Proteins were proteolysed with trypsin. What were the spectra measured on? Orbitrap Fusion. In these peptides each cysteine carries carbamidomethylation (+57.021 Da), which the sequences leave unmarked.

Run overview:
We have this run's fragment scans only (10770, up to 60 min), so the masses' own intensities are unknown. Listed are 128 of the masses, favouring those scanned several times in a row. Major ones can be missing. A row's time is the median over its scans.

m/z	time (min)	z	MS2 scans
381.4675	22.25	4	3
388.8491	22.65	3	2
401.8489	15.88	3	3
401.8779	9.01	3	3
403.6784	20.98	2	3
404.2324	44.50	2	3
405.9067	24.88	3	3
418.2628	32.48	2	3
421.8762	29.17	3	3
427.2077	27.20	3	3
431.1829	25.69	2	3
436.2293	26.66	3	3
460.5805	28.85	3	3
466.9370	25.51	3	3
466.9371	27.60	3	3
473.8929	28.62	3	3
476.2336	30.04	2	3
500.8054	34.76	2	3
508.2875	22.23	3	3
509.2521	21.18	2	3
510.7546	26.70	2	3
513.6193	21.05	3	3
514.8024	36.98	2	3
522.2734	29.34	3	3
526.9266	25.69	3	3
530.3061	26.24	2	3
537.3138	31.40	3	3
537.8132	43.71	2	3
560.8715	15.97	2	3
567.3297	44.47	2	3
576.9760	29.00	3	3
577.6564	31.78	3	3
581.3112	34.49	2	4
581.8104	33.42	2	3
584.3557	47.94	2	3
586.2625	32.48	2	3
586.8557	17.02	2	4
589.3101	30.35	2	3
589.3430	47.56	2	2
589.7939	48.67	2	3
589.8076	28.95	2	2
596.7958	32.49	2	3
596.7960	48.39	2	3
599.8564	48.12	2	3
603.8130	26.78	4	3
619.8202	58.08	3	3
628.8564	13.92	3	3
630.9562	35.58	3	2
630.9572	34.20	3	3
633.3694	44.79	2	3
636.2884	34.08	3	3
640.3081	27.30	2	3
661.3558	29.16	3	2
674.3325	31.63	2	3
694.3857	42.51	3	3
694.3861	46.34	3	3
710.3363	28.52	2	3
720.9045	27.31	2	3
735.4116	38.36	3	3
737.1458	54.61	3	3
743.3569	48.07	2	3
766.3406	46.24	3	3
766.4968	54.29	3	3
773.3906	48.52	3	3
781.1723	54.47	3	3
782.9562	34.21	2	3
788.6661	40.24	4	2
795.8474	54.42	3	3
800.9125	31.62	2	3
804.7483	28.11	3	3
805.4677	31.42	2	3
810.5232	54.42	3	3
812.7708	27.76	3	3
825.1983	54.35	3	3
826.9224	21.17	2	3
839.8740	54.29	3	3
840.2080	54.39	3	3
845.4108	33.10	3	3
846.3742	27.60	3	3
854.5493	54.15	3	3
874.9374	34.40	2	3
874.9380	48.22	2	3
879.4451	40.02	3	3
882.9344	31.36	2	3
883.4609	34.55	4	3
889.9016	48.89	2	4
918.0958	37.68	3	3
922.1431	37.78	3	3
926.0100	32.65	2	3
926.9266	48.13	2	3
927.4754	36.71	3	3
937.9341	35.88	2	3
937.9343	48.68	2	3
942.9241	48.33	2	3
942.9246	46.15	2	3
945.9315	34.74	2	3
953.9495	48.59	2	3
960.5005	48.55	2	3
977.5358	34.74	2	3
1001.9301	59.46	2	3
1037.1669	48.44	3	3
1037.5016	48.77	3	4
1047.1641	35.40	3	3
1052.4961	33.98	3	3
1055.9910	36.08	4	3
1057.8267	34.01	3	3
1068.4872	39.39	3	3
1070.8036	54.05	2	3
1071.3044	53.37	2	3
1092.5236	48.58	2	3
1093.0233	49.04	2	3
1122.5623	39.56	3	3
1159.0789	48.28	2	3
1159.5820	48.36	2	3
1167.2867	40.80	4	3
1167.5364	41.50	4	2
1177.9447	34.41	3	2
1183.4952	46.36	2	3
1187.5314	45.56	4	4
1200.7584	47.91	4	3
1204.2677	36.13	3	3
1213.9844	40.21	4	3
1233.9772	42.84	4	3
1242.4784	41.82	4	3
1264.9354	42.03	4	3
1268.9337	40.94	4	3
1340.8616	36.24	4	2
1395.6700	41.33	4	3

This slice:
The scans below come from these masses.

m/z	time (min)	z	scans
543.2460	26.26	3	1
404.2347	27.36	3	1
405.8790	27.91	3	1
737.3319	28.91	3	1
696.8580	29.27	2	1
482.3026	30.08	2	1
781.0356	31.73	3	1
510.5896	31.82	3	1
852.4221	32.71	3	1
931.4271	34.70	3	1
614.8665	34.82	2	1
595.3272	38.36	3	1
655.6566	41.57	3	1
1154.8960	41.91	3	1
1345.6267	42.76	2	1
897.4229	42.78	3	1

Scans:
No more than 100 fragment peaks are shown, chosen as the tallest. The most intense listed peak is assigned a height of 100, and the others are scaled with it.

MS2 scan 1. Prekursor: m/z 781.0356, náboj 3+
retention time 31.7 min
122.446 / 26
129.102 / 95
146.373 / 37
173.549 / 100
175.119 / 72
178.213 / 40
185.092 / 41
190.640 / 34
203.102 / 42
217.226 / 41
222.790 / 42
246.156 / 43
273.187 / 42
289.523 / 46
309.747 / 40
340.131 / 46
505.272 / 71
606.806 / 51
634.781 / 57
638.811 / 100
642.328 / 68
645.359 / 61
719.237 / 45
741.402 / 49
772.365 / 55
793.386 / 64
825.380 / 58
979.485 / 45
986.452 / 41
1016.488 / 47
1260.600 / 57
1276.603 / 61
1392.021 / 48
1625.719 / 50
What each peak is: 175.119 [y1] | 505.272 [y5] | 642.328 [y6] | 741.402 [y7] | 1276.603 [y12] | 638.811 [y12²⁺] | 825.380 [y16²⁺] | 203.102 [b2] | 606.806 [y12-CH4SO²⁺] | 185.092 [b2-H2O]
Rank 1: TTTTSTVMGNAPFGSM[Oxidation]VHGATTR
Confidence in the match: 0.55
Other candidates: TTTTSTVM[Oxidation]GNAPFGSMVHGATTR (prob. 0.35)
The peaks do not settle the modification site.

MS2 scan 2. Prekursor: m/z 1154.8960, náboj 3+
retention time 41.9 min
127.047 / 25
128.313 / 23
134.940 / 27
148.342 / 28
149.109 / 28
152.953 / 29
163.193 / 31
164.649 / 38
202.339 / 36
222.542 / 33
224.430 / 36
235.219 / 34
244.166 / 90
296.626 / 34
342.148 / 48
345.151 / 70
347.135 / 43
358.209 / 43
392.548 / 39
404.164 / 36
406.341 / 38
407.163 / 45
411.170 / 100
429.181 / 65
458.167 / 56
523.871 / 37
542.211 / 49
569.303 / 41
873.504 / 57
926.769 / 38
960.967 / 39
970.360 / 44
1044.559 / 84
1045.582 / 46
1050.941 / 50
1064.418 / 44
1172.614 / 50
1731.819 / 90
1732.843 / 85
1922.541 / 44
What each peak is: none
Rank 1: none found

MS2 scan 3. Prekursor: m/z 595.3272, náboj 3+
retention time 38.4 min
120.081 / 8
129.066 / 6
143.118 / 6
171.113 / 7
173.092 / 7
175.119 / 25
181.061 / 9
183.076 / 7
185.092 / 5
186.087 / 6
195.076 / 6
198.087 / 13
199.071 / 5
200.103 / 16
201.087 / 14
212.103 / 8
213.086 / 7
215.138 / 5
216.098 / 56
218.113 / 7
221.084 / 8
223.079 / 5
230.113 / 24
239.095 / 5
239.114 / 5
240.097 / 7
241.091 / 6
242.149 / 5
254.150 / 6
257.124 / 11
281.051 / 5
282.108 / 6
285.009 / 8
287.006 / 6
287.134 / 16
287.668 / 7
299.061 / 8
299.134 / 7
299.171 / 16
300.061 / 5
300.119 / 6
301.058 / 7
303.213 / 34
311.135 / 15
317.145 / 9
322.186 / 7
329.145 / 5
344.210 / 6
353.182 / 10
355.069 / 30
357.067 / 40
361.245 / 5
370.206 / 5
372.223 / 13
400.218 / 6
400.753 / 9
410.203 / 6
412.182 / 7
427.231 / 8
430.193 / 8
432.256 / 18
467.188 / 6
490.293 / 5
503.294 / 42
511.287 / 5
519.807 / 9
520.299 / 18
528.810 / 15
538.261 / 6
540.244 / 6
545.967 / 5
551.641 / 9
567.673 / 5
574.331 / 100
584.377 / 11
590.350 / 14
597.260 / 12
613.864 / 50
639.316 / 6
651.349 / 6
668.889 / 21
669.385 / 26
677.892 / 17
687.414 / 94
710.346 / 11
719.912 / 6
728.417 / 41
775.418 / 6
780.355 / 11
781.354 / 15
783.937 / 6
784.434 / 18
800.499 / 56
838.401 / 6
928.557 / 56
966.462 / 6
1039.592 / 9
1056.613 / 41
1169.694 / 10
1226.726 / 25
What each peak is: 175.119 [y1] | 303.213 [y2] | 432.256 [y3] | 503.294 [y4] | 574.331 [y5] | 287.668 [y5²⁺] | 687.414 [y6] | 344.210 [y6²⁺] | 800.499 [y7] | 400.753 [y7²⁺] | 928.557 [y8] | 1056.613 [y9] | 528.810 [y9²⁺] | 1169.694 [y10] | 1226.726 [y11] | 613.864 [y11²⁺] | 677.892 [y12²⁺] | 728.417 [y13²⁺] | 201.087 [b2] | 329.145 [b3] | 430.193 [b4] | 1039.592 [y9-NH3] | 519.807 [y9-H2O²⁺] | 520.299 [y9-NH3²⁺] | 668.889 [y12-H2O²⁺] | 669.385 [y12-NH3²⁺] | 783.937 [y14-NH3²⁺] | 183.076 [b2-H2O] | 311.135 [b3-H2O] | 412.182 [b4-H2O] | 540.244 [b5-H2O] | 597.260 [b6-H2O] | 710.346 [b7-H2O] | 838.401 [b8-H2O] | 966.462 [b9-H2O] | 173.092 [a2] | 143.118 [internal GI-CO] | 171.113 [internal GI] | 186.087 [internal QG] | 198.087 [internal SQ-H2O] | 212.103 [internal QT-H2O] | 216.098 [internal SQ] | 230.113 [internal QT] | 242.149 [internal IQ] | 257.124 [internal QQ] | 287.134 [internal TQG] | 299.134 [internal SQT-H2O] | 299.171 [internal QGI] | 317.145 [internal SQT] | 370.206 [internal IQQ] | 400.218 [internal TQGI] | 427.231 [internal QGIQ]
Rank 1: [Acetyl]-ASQTQGIQQLLAAEKR
Confidence in the match: 0.99

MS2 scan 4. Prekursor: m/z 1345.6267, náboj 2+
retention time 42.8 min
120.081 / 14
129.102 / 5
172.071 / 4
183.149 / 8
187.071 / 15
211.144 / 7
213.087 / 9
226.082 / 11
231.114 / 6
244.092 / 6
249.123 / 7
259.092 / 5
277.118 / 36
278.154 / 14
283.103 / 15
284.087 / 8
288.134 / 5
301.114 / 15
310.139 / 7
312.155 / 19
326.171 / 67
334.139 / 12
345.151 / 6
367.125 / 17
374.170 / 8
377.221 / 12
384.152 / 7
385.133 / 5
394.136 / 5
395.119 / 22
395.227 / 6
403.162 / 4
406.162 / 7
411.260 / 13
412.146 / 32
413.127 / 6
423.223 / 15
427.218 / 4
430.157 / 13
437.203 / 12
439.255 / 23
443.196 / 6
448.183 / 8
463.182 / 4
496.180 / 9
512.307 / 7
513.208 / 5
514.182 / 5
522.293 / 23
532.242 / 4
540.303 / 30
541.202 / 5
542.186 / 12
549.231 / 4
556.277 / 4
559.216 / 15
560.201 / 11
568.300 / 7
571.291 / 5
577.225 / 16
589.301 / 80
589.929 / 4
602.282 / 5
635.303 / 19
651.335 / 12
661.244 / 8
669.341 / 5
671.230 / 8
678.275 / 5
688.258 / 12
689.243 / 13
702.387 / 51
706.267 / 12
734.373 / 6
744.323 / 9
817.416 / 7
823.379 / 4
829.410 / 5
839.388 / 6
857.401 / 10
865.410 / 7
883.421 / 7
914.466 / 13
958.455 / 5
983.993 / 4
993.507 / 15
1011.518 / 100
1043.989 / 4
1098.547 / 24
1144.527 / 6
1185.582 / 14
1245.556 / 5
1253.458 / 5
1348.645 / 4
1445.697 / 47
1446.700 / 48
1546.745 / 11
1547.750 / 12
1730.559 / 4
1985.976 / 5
What each peak is: 278.154 [y2] | 377.221 [y3] | 589.301 [y5] | 702.387 [y6] | 817.416 [y7] | 914.466 [y8] | 1011.518 [y9] | 1098.547 [y10] | 1185.582 [y11] | 1348.645 [y12] | 1445.697 [y13] | 1546.745 [y14] | 244.092 [b2] | 301.114 [b3] | 430.157 [b4] | 577.225 [b5] | 706.267 [b6] | 1245.556 [b11] | 129.102 [y1-H2O] | 571.291 [y5-H2O] | 993.507 [y9-H2O] | 983.993 [y18-H2O²⁺] | 226.082 [b2-H2O] | 283.103 [b3-H2O] | 284.087 [b3-NH3] | 412.146 [b4-H2O] | 413.127 [b4-NH3] | 559.216 [b5-H2O] | 560.201 [b5-NH3] | 688.258 [b6-H2O] | 689.243 [b6-NH3] | 549.231 [a5] | 678.275 [a6] | 172.071 [internal NG] | 183.149 [internal PL-CO] | 187.071 [internal GE] | 211.144 [internal PL] | 213.087 [internal PD] | 231.114 [internal VM] | 249.123 [internal EF-CO] | 277.118 [internal EF] | 310.139 [internal PPD] | 312.155 [internal PDV] | 326.171 [internal PLD] | 334.139 [internal GEF] | 374.170 [internal FEP] | 406.162 [internal EFE] | 423.223 [internal PPDL] | 427.218 [internal DLTP] | 439.255 [internal PLDL] | 443.196 [internal PDVM] | 448.183 [internal NGEF] | 463.182 [internal GEFE] | 532.242 [internal PYSSP] | 540.303 [internal PLDLT] | 635.303 [internal PPDLPD] | 120.081 [imm(F)] | 1446.700 [y13+i] | 1547.750 [y14+i]
Rank 1: ENGEFEPLDLTPYSSPPDLPDVMK
Confidence in the match: 0.99

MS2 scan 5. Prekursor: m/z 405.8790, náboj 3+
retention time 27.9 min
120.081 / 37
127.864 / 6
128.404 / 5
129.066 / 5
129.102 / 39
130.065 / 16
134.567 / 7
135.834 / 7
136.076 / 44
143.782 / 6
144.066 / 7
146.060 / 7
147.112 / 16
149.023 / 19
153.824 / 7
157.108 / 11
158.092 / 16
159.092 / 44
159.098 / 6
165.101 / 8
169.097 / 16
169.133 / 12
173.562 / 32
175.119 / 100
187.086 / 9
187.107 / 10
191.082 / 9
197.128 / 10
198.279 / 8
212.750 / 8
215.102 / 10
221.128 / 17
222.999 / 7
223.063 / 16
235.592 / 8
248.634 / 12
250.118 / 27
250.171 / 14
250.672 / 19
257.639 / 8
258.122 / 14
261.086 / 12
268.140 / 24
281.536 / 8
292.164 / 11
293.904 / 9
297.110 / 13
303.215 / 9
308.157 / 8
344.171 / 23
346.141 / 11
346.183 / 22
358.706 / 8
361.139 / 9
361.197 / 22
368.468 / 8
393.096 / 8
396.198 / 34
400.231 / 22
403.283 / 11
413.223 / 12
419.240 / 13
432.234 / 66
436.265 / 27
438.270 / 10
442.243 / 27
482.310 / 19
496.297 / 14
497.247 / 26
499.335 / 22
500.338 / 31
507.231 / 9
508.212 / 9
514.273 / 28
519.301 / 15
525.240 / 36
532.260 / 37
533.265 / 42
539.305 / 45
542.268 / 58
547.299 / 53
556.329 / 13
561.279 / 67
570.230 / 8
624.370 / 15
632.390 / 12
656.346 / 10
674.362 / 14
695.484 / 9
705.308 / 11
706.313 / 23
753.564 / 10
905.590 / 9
What each peak is: 175.119 [y1] | 361.197 [y2] | 432.234 [y3] | 561.279 [y4] | 674.362 [y5] | 413.223 [b3] | 542.268 [b4] | 157.108 [y1-H2O] | 158.092 [y1-NH3] | 344.171 [y2-NH3] | 656.346 [y5-H2O] | 268.140 [b2-NH3] | 396.198 [b3-NH3] | 525.240 [b4-NH3] | 514.273 [a4] | 159.092 [imm(W)]
Rank 1: QRQELEAWR
Confidence in the match: 0.99

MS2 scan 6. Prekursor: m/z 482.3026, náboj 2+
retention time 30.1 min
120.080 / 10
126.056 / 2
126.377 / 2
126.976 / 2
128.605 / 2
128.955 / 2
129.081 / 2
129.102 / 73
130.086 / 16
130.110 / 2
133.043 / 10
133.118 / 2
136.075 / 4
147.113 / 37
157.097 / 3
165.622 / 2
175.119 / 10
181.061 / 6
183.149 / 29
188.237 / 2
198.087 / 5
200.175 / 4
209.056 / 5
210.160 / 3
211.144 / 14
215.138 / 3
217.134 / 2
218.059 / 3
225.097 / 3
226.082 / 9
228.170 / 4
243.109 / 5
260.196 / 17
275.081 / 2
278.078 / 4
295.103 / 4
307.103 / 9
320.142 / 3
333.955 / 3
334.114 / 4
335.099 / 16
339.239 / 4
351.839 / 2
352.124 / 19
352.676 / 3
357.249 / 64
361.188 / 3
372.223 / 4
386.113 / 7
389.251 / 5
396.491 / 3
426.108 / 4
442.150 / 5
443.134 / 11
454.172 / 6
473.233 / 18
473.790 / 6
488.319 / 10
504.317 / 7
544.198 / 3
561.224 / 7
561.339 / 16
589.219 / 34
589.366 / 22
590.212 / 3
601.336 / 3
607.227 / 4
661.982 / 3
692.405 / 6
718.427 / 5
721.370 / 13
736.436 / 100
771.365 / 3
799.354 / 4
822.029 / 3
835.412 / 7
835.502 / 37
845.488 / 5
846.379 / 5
What each peak is: 175.119 [y1] | 389.251 [y3] | 488.319 [y4] | 589.366 [y5] | 736.436 [y6] | 835.502 [y7] | 228.170 [b2] | 372.223 [y3-NH3] | 718.427 [y6-H2O] | 210.160 [b2-H2O] | 211.144 [b2-NH3] | 200.175 [a2] | 473.790 [p-NH3²⁺] | 120.080 [imm(F)]
Rank 1: KVFTVTLR
Confidence in the match: 0.99

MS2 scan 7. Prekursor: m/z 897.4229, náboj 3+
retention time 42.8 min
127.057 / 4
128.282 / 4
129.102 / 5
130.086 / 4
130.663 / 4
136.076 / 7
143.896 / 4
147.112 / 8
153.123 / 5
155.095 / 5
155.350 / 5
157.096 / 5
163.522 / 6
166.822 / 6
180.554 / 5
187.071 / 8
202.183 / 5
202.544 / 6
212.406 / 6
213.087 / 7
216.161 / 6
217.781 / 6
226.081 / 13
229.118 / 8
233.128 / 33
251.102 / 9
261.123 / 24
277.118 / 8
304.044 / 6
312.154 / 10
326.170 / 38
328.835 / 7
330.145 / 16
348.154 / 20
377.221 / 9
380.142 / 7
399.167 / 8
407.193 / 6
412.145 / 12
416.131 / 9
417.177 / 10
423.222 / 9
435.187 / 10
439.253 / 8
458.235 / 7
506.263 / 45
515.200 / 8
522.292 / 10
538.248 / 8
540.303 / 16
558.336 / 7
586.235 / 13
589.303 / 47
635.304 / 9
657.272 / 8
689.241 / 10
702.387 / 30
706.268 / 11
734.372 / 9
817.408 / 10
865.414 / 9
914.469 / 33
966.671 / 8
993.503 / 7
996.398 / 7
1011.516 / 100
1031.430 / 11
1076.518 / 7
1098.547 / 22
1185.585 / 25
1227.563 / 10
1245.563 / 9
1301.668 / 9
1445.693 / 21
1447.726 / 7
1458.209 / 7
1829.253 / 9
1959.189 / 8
Same neutral mass as scan 4, in a different charge state and at about the same time. Recurring here: that scan's y5, y6, y7, y8, y9, y10, y11 and y13.
What each peak is: 147.112 [y1] | 377.221 [y3] | 589.303 [y5] | 702.387 [y6] | 817.408 [y7] | 914.469 [y8] | 1011.516 [y9] | 506.263 [y9²⁺] | 1098.547 [y10] | 1185.585 [y11] | 1445.693 [y13] | 706.268 [b6] | 1031.430 [b9] | 1245.563 [b11] | 129.102 [y1-H2O] | 130.086 [y1-NH3] | 261.123 [y2-NH3] | 993.503 [y9-H2O] | 226.081 [b2-H2O] | 412.145 [b4-H2O] | 689.241 [b6-NH3] | 1227.563 [b11-H2O] | 187.071 [internal GE] | 213.087 [internal PD] | 229.118 [internal LD] | 251.102 [internal YS] | 277.118 [internal EF] | 312.154 [internal PDV] | 326.170 [internal PLD] | 330.145 [internal PYS-H2O] | 348.154 [internal PYS] | 423.222 [internal PPDL] | 435.187 [internal PYSS] | 439.253 [internal PLDL] | 538.248 [internal PDLPD] | 540.303 [internal PLDLT] | 635.304 [internal PPDLPD] | 136.076 [imm(Y)]
Rank 1: ENGEFEPLDLTPYSSPPDLPDVMK
Confidence in the match: 0.99

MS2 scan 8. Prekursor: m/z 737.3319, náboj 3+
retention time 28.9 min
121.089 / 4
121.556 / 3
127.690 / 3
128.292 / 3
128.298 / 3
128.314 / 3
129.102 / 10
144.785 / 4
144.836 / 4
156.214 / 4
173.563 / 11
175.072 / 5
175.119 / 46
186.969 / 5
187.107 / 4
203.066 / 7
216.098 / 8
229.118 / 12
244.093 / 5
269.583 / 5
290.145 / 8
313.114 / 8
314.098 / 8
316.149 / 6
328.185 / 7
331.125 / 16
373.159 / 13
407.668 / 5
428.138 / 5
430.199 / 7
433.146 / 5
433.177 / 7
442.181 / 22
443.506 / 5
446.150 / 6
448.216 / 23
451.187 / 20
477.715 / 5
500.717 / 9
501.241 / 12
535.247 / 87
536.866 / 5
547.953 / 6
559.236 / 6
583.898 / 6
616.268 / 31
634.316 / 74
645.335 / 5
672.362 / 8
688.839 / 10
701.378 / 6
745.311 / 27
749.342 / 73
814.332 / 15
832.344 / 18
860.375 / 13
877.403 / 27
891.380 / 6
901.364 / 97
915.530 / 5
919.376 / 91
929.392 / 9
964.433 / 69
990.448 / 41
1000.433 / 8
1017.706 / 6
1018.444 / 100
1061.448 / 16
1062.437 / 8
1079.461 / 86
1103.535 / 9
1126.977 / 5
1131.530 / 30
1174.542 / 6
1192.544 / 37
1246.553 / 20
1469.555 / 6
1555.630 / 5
What each peak is: 175.119 [y1] | 290.145 [y2] | 448.216 [y4] | 535.247 [y5] | 634.316 [y6] | 749.342 [y7] | 877.403 [y8] | 964.433 [y9] | 1079.461 [y10] | 1192.544 [y11] | 501.241 [b4] | 616.268 [b5] | 745.311 [b6] | 373.159 [b6²⁺] | 832.344 [b7] | 919.376 [b8] | 1018.444 [b9] | 1131.530 [b10] | 1246.553 [b11] | 216.098 [y4-NH3²⁺] | 860.375 [y8-NH3] | 1061.448 [y10-H2O] | 1062.437 [y10-NH3] | 1174.542 [y11-H2O] | 814.332 [b7-H2O] | 407.668 [b7-H2O²⁺] | 901.364 [b8-H2O] | 451.187 [b8-H2O²⁺] | 1000.433 [b9-H2O] | 500.717 [b9-H2O²⁺] | 891.380 [a8] | 990.448 [a9] | 1103.535 [a10] | 175.072 [internal SS] | 187.107 [internal SV] | 203.066 [internal DS] | 229.118 [internal LD] | 244.093 [internal QD] | 313.114 [internal DSQ-H2O] | 316.149 [internal LDS] | 328.185 [internal VLD] | 331.125 [internal DSQ] | 446.150 [internal DSQD]
Rank 1: RQTDDESSVLDSQDVSSADR
Confidence in the match: 0.99

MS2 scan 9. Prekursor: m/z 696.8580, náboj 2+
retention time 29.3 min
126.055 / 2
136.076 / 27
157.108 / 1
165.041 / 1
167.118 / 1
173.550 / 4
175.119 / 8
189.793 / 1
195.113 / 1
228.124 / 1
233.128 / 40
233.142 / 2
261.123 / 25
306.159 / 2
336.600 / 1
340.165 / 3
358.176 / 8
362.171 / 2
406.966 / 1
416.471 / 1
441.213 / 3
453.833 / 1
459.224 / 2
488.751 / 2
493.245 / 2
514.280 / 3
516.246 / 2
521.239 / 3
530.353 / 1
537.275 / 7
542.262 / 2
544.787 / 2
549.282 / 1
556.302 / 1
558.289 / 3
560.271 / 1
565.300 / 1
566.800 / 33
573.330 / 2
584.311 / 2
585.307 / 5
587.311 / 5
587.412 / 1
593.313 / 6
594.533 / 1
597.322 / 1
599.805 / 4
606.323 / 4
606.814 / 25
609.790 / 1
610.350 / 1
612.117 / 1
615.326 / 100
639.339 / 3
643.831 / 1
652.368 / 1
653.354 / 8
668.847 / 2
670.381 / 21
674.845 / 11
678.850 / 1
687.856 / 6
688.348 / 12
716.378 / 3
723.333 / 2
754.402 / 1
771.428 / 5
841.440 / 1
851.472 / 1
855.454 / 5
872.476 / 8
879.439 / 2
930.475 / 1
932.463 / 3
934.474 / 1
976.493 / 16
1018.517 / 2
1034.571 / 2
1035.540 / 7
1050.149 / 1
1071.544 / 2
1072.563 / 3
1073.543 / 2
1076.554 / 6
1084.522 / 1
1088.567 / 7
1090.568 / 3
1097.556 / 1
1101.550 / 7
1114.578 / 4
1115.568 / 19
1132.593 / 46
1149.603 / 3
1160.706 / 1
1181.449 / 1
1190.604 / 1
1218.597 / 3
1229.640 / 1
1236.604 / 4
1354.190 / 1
What each peak is: 175.119 [y1] | 306.159 [y2] | 573.330 [y4] | 670.381 [y5] | 771.428 [y6] | 872.476 [y7] | 1035.540 [y8] | 1132.593 [y9] | 566.800 [y9²⁺] | 1229.640 [y10] | 615.326 [y10²⁺] | 261.123 [b2] | 358.176 [b3] | 521.239 [b4] | 723.333 [b6] | 1218.597 [b10] | 157.108 [y1-H2O] | 556.302 [y4-NH3] | 653.354 [y5-NH3] | 754.402 [y6-NH3] | 855.454 [y7-NH3] | 1018.517 [y8-NH3] | 1114.578 [y9-H2O] | 1115.568 [y9-NH3] | 558.289 [y9-NH3²⁺] | 606.323 [y10-H2O²⁺] | 606.814 [y10-NH3²⁺] | 340.165 [b3-H2O] | 233.128 [a2] | 493.245 [a4] | 1190.604 [a10] | 687.856 [p-H2O²⁺] | 688.348 [p-NH3²⁺] | 167.118 [internal PP-CO] | 195.113 [internal PP] | 362.171 [internal PYT] | 459.224 [internal PPYT] | 560.271 [internal PPYTT] | 136.076 [imm(Y)]
Rank 1: YPPYTTPPR[Methyl]MR
Confidence in the match: 0.80
Other candidates: something else (prob. 0.20)

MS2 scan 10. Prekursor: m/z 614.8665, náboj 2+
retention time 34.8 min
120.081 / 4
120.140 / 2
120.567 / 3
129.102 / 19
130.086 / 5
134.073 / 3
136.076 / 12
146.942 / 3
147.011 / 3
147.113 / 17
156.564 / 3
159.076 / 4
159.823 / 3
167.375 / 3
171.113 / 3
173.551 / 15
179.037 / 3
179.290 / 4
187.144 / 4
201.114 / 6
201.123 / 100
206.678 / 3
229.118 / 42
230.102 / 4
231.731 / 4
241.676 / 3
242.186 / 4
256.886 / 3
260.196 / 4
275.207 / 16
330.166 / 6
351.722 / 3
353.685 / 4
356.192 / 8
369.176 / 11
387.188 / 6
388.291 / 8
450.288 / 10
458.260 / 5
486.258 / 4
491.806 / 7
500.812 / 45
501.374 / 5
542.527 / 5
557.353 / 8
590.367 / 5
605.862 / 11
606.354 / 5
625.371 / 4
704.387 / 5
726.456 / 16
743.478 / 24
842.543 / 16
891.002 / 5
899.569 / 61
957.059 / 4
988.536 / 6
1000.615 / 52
What each peak is: 147.113 [y1] | 275.207 [y2] | 388.291 [y3] | 501.374 [y4] | 743.478 [y6] | 842.543 [y7] | 899.569 [y8] | 450.288 [y8²⁺] | 1000.615 [y9] | 500.812 [y9²⁺] | 557.353 [y10²⁺] | 229.118 [b2] | 330.166 [b3] | 387.188 [b4] | 486.258 [b5] | 129.102 [y1-H2O] | 130.086 [y1-NH3] | 726.456 [y6-NH3] | 491.806 [y9-H2O²⁺] | 369.176 [b4-H2O] | 201.123 [a2] | 458.260 [a5] | 605.862 [p-H2O²⁺] | 606.354 [p-NH3²⁺] | 159.076 [internal TG] | 242.186 [internal LK] | 356.192 [internal QNL]
Rank 1: DLTGVQNLLKK
Confidence in the match: 0.99

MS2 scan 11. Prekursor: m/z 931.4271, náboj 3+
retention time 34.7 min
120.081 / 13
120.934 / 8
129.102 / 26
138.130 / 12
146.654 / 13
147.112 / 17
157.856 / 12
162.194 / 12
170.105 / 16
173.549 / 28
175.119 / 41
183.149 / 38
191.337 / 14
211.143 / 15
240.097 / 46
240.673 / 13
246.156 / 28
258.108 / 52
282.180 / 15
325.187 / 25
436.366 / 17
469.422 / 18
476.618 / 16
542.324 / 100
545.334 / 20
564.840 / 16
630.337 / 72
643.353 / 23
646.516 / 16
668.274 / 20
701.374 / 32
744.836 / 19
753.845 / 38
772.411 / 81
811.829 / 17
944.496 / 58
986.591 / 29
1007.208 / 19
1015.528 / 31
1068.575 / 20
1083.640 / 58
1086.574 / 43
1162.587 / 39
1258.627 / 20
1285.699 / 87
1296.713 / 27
What each peak is: 175.119 [y1] | 630.337 [y5] | 701.374 [y6] | 772.411 [y7] | 944.496 [y9] | 1015.528 [y10] | 1086.574 [y11] | 1296.713 [y13] | 668.274 [b13²⁺] | 282.180 [internal PIA]
Rank 1: YHLSGGEDSSSNTCPIAATAAAPATWR as its M+1 isotope
Confidence in the match: 0.85
Other candidates: YHLSGGEDSSSN[Deamidated]TCPIAATAAAPATWR (prob. 0.05)
The extra dalton could be deamidation or an isotope peak.

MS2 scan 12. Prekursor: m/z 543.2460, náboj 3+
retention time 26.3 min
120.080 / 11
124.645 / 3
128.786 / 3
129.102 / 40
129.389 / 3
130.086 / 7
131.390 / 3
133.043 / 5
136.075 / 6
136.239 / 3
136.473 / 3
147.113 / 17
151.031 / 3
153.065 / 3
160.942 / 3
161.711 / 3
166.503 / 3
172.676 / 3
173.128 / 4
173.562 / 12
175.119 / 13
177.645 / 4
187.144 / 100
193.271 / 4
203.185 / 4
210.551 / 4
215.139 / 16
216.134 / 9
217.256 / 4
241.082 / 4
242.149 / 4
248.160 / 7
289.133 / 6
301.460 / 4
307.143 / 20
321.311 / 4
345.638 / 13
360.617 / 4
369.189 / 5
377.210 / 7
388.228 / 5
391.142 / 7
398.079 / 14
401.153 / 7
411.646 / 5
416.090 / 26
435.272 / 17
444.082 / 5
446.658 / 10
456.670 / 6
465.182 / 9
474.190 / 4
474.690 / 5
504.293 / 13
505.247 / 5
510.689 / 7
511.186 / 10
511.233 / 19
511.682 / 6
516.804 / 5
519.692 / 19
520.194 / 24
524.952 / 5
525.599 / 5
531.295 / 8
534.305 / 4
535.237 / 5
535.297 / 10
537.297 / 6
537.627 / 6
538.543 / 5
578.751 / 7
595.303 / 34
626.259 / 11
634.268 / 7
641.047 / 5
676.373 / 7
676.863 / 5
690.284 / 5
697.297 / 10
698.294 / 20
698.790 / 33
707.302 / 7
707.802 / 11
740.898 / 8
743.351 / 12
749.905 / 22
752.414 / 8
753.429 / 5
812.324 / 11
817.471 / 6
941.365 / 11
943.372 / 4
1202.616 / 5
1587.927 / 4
What each peak is: 147.113 [y1] | 307.143 [y2] | 511.233 [y4] | 626.259 [y5] | 697.297 [y6] | 812.324 [y7] | 941.365 [y8] | 535.237 [y9²⁺] | 578.751 [y10²⁺] | 707.302 [y12²⁺] | 215.139 [b2] | 129.102 [y1-H2O] | 130.086 [y1-NH3] | 289.133 [y2-H2O] | 634.268 [y11-H2O²⁺] | 698.294 [y12-H2O²⁺] | 698.790 [y12-NH3²⁺] | 187.144 [a2] | 120.080 [imm(F)] | 133.043 [imm(C(cam))] | 707.802 [y12²⁺+i]
Rank 1: TLQESKEDADGFCK
Confidence in the match: 0.99

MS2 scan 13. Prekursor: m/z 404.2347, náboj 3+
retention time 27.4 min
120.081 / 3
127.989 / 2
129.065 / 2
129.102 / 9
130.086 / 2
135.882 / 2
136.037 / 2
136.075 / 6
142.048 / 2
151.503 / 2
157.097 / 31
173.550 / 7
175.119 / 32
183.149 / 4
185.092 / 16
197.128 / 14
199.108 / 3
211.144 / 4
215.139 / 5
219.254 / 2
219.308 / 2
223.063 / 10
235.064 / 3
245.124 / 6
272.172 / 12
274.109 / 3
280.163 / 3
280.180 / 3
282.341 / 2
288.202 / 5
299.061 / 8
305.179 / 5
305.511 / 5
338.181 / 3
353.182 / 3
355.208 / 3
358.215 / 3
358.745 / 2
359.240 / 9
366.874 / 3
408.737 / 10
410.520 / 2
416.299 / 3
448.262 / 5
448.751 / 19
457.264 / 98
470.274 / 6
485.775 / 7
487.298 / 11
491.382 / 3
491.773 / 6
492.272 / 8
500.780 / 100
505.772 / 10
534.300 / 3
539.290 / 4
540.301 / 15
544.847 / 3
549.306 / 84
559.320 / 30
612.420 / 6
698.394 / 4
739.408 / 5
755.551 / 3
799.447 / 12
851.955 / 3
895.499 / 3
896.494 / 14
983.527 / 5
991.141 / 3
What each peak is: 175.119 [y1] | 559.320 [y5] | 280.163 [y5²⁺] | 358.215 [y6²⁺] | 408.737 [y7²⁺] | 457.264 [y8²⁺] | 305.179 [y8³⁺] | 500.780 [y9²⁺] | 549.306 [y10²⁺] | 211.144 [b2] | 245.124 [y2-NH3] | 698.394 [y6-NH3] | 799.447 [y7-NH3] | 896.494 [y8-NH3] | 448.262 [y8-H2O²⁺] | 448.751 [y8-NH3²⁺] | 983.527 [y9-NH3] | 491.773 [y9-H2O²⁺] | 492.272 [y9-NH3²⁺] | 540.301 [y10-H2O²⁺] | 183.149 [a2] | 157.097 [internal PS-CO] | 185.092 [internal PS] | 199.108 [internal PT] | 355.208 [internal PTR] | 539.290 [internal PSPTR] | 305.511 [y8³⁺+i]
Rank 1: IPSPTRPSLSR
Confidence in the match: 0.99

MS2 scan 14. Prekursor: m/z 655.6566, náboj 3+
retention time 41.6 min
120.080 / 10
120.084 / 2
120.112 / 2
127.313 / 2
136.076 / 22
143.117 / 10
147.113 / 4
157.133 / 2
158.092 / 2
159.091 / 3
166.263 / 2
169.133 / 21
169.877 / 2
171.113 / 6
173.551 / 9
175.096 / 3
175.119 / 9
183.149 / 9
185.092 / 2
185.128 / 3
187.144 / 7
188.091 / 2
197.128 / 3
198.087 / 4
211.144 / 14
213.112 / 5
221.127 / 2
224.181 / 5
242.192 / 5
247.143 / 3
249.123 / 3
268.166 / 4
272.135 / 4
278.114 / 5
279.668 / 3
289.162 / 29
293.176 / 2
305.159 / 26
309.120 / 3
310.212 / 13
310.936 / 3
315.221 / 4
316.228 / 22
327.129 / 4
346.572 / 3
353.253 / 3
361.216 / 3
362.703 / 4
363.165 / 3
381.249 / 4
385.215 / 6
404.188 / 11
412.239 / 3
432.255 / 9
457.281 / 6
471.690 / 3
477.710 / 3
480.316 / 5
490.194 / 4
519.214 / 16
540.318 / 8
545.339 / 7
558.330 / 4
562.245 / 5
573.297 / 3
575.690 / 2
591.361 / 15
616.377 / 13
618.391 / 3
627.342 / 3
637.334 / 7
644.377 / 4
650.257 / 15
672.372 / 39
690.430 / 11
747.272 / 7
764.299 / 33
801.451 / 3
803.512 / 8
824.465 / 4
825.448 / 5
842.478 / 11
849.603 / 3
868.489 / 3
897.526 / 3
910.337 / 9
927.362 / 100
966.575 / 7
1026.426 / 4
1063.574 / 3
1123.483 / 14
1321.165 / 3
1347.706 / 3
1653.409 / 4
What each peak is: 175.119 [y1] | 289.162 [y2] | 404.188 [y3] | 519.214 [y4] | 650.257 [y5] | 764.299 [y6] | 927.362 [y7] | 1026.426 [y8] | 1123.483 [y9] | 562.245 [y9²⁺] | 171.113 [b2] | 268.166 [b3] | 381.249 [b4] | 480.316 [b5] | 842.478 [b8] | 158.092 [y1-NH3] | 272.135 [y2-NH3] | 747.272 [y6-NH3] | 910.337 [y7-NH3] | 824.465 [b8-H2O] | 825.448 [b8-NH3] | 143.117 [a2] | 353.253 [a4] | 169.133 [internal PV-CO] | 183.149 [internal PL-CO] | 197.128 [internal PV] | 211.144 [internal PL] | 221.127 [internal FT-CO] | 247.143 [internal VF] | 249.123 [internal FT] | 278.114 [internal YN] | 310.212 [internal PLV] | 363.165 [internal FTN] | 457.281 [internal PLVF] | 558.330 [internal PLVFT] | 672.372 [internal PLVFTN] | 120.080 [imm(F)] | 136.076 [imm(Y)]
Rank 1: VAPLVFTNPVYNMDDNR
Confidence in the match: 0.99

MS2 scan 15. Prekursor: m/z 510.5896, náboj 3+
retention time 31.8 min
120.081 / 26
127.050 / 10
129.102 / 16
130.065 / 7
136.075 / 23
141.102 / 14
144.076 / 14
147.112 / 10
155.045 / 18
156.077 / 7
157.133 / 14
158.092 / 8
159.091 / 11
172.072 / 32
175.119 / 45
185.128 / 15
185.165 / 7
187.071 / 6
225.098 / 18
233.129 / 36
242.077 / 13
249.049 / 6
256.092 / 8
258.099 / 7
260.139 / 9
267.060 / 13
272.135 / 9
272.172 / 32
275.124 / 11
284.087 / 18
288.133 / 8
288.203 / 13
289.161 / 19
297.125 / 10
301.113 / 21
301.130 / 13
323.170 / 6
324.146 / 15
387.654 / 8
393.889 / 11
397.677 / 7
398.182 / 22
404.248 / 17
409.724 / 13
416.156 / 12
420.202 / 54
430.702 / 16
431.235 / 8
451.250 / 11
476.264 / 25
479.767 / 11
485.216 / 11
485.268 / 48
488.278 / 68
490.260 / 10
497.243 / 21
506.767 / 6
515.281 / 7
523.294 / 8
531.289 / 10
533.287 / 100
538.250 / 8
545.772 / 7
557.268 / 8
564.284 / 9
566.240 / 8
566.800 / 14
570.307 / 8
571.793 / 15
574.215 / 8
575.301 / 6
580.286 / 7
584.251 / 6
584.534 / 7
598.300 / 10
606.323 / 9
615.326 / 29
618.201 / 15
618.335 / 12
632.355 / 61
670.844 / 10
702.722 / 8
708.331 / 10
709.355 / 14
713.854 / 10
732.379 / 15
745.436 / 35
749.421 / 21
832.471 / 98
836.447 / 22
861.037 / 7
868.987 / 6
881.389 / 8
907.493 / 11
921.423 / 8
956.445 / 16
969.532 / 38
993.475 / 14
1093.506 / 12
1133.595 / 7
What each peak is: 175.119 [y1] | 289.161 [y2] | 420.202 [y3] | 533.287 [y4] | 632.355 [y5] | 745.436 [y6] | 832.471 [y7] | 969.532 [y8] | 485.268 [y8²⁺] | 566.800 [y9²⁺] | 615.326 [y10²⁺] | 172.072 [b2] | 301.113 [b3] | 158.092 [y1-NH3] | 272.135 [y2-NH3] | 476.264 [y8-H2O²⁺] | 606.323 [y10-H2O²⁺] | 670.844 [y11-H2O²⁺] | 155.045 [b2-NH3] | 284.087 [b3-NH3] | 144.076 [a2] | 187.071 [internal GE] | 225.098 [internal HS] | 301.130 [internal YH] | 398.182 [internal PYH] | 485.216 [internal PYHS] | 598.300 [internal PYHSL] | 136.075 [imm(Y)]
Rank 1: NGEPYHSLVIMNR
Confidence in the match: 0.99

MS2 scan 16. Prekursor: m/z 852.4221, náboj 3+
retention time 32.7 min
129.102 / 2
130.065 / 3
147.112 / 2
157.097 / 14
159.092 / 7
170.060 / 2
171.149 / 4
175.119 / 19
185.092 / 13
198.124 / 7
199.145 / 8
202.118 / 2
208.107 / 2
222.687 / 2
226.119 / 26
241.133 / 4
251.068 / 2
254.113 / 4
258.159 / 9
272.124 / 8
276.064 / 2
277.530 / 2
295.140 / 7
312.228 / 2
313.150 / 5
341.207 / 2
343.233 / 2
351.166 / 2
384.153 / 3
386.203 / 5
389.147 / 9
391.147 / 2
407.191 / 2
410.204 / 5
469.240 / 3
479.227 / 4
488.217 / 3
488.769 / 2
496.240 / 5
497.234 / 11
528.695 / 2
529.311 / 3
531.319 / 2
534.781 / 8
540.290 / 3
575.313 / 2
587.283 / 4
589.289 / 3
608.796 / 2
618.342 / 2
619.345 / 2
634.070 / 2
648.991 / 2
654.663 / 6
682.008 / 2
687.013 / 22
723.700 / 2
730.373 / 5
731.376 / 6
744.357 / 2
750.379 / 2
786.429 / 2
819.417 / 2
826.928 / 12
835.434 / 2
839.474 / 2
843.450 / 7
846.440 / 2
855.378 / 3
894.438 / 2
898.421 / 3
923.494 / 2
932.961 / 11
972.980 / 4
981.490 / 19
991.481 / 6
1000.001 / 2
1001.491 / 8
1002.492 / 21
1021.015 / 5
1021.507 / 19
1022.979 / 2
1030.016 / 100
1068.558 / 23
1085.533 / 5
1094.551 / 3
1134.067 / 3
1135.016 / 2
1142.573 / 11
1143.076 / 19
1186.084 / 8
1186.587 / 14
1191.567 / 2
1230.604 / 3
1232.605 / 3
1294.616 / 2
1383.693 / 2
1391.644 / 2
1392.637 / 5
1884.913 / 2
What each peak is: 175.119 [y1] | 540.290 [y4] | 786.429 [y6] | 843.450 [y7] | 1068.558 [y9] | 534.781 [y9²⁺] | 826.928 [y13²⁺] | 932.961 [y15²⁺] | 981.490 [y16²⁺] | 1030.016 [y17²⁺] | 1142.573 [y19²⁺] | 1186.084 [y20²⁺] | 185.092 [b2] | 272.124 [b3] | 497.234 [b5] | 587.283 [b11²⁺] | 744.357 [b13²⁺] | 972.980 [y16-NH3²⁺] | 1021.015 [y17-H2O²⁺] | 1021.507 [y17-NH3²⁺] | 1085.533 [y18-NH3²⁺] | 1134.067 [y19-NH3²⁺] | 254.113 [b3-H2O] | 351.166 [b4-H2O] | 479.227 [b5-H2O] | 157.097 [a2] | 469.240 [a5] | 198.124 [internal PQ-CO] | 226.119 [internal PQ] | 295.140 [internal SPQ-H2O] | 313.150 [internal SPQ] | 407.191 [internal PPPD] | 410.204 [internal PSPQ] | 159.092 [imm(W)] | 1143.076 [y19²⁺+i] | 1186.587 [y20²⁺+i]
Rank 1: SPSPQPPPDRNWQPQGFVLHDR
Confidence in the match: 0.99

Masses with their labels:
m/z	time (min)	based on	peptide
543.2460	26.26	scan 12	TLQESKEDADGFCK
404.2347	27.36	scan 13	IPSPTRPSLSR
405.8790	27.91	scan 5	QRQELEAWR
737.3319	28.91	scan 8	RQTDDESSVLDSQDVSSADR
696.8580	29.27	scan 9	YPPYTTPPR[Methyl]MR (uncertain)
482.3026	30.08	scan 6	KVFTVTLR
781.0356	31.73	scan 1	TTTTSTVMGNAPFGSM[Oxidation]VHGATTR (site uncertain)
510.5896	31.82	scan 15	NGEPYHSLVIMNR
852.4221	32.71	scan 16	SPSPQPPPDRNWQPQGFVLHDR
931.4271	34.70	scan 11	YHLSGGEDSSSNTCPIAATAAAPATWR as its M+1 isotope
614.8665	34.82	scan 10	DLTGVQNLLKK
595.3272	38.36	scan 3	[Acetyl]-ASQTQGIQQLLAAEKR
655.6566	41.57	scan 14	VAPLVFTNPVYNMDDNR
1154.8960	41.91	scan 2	unassigned
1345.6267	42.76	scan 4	ENGEFEPLDLTPYSSPPDLPDVMK
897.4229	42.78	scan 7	ENGEFEPLDLTPYSSPPDLPDVMK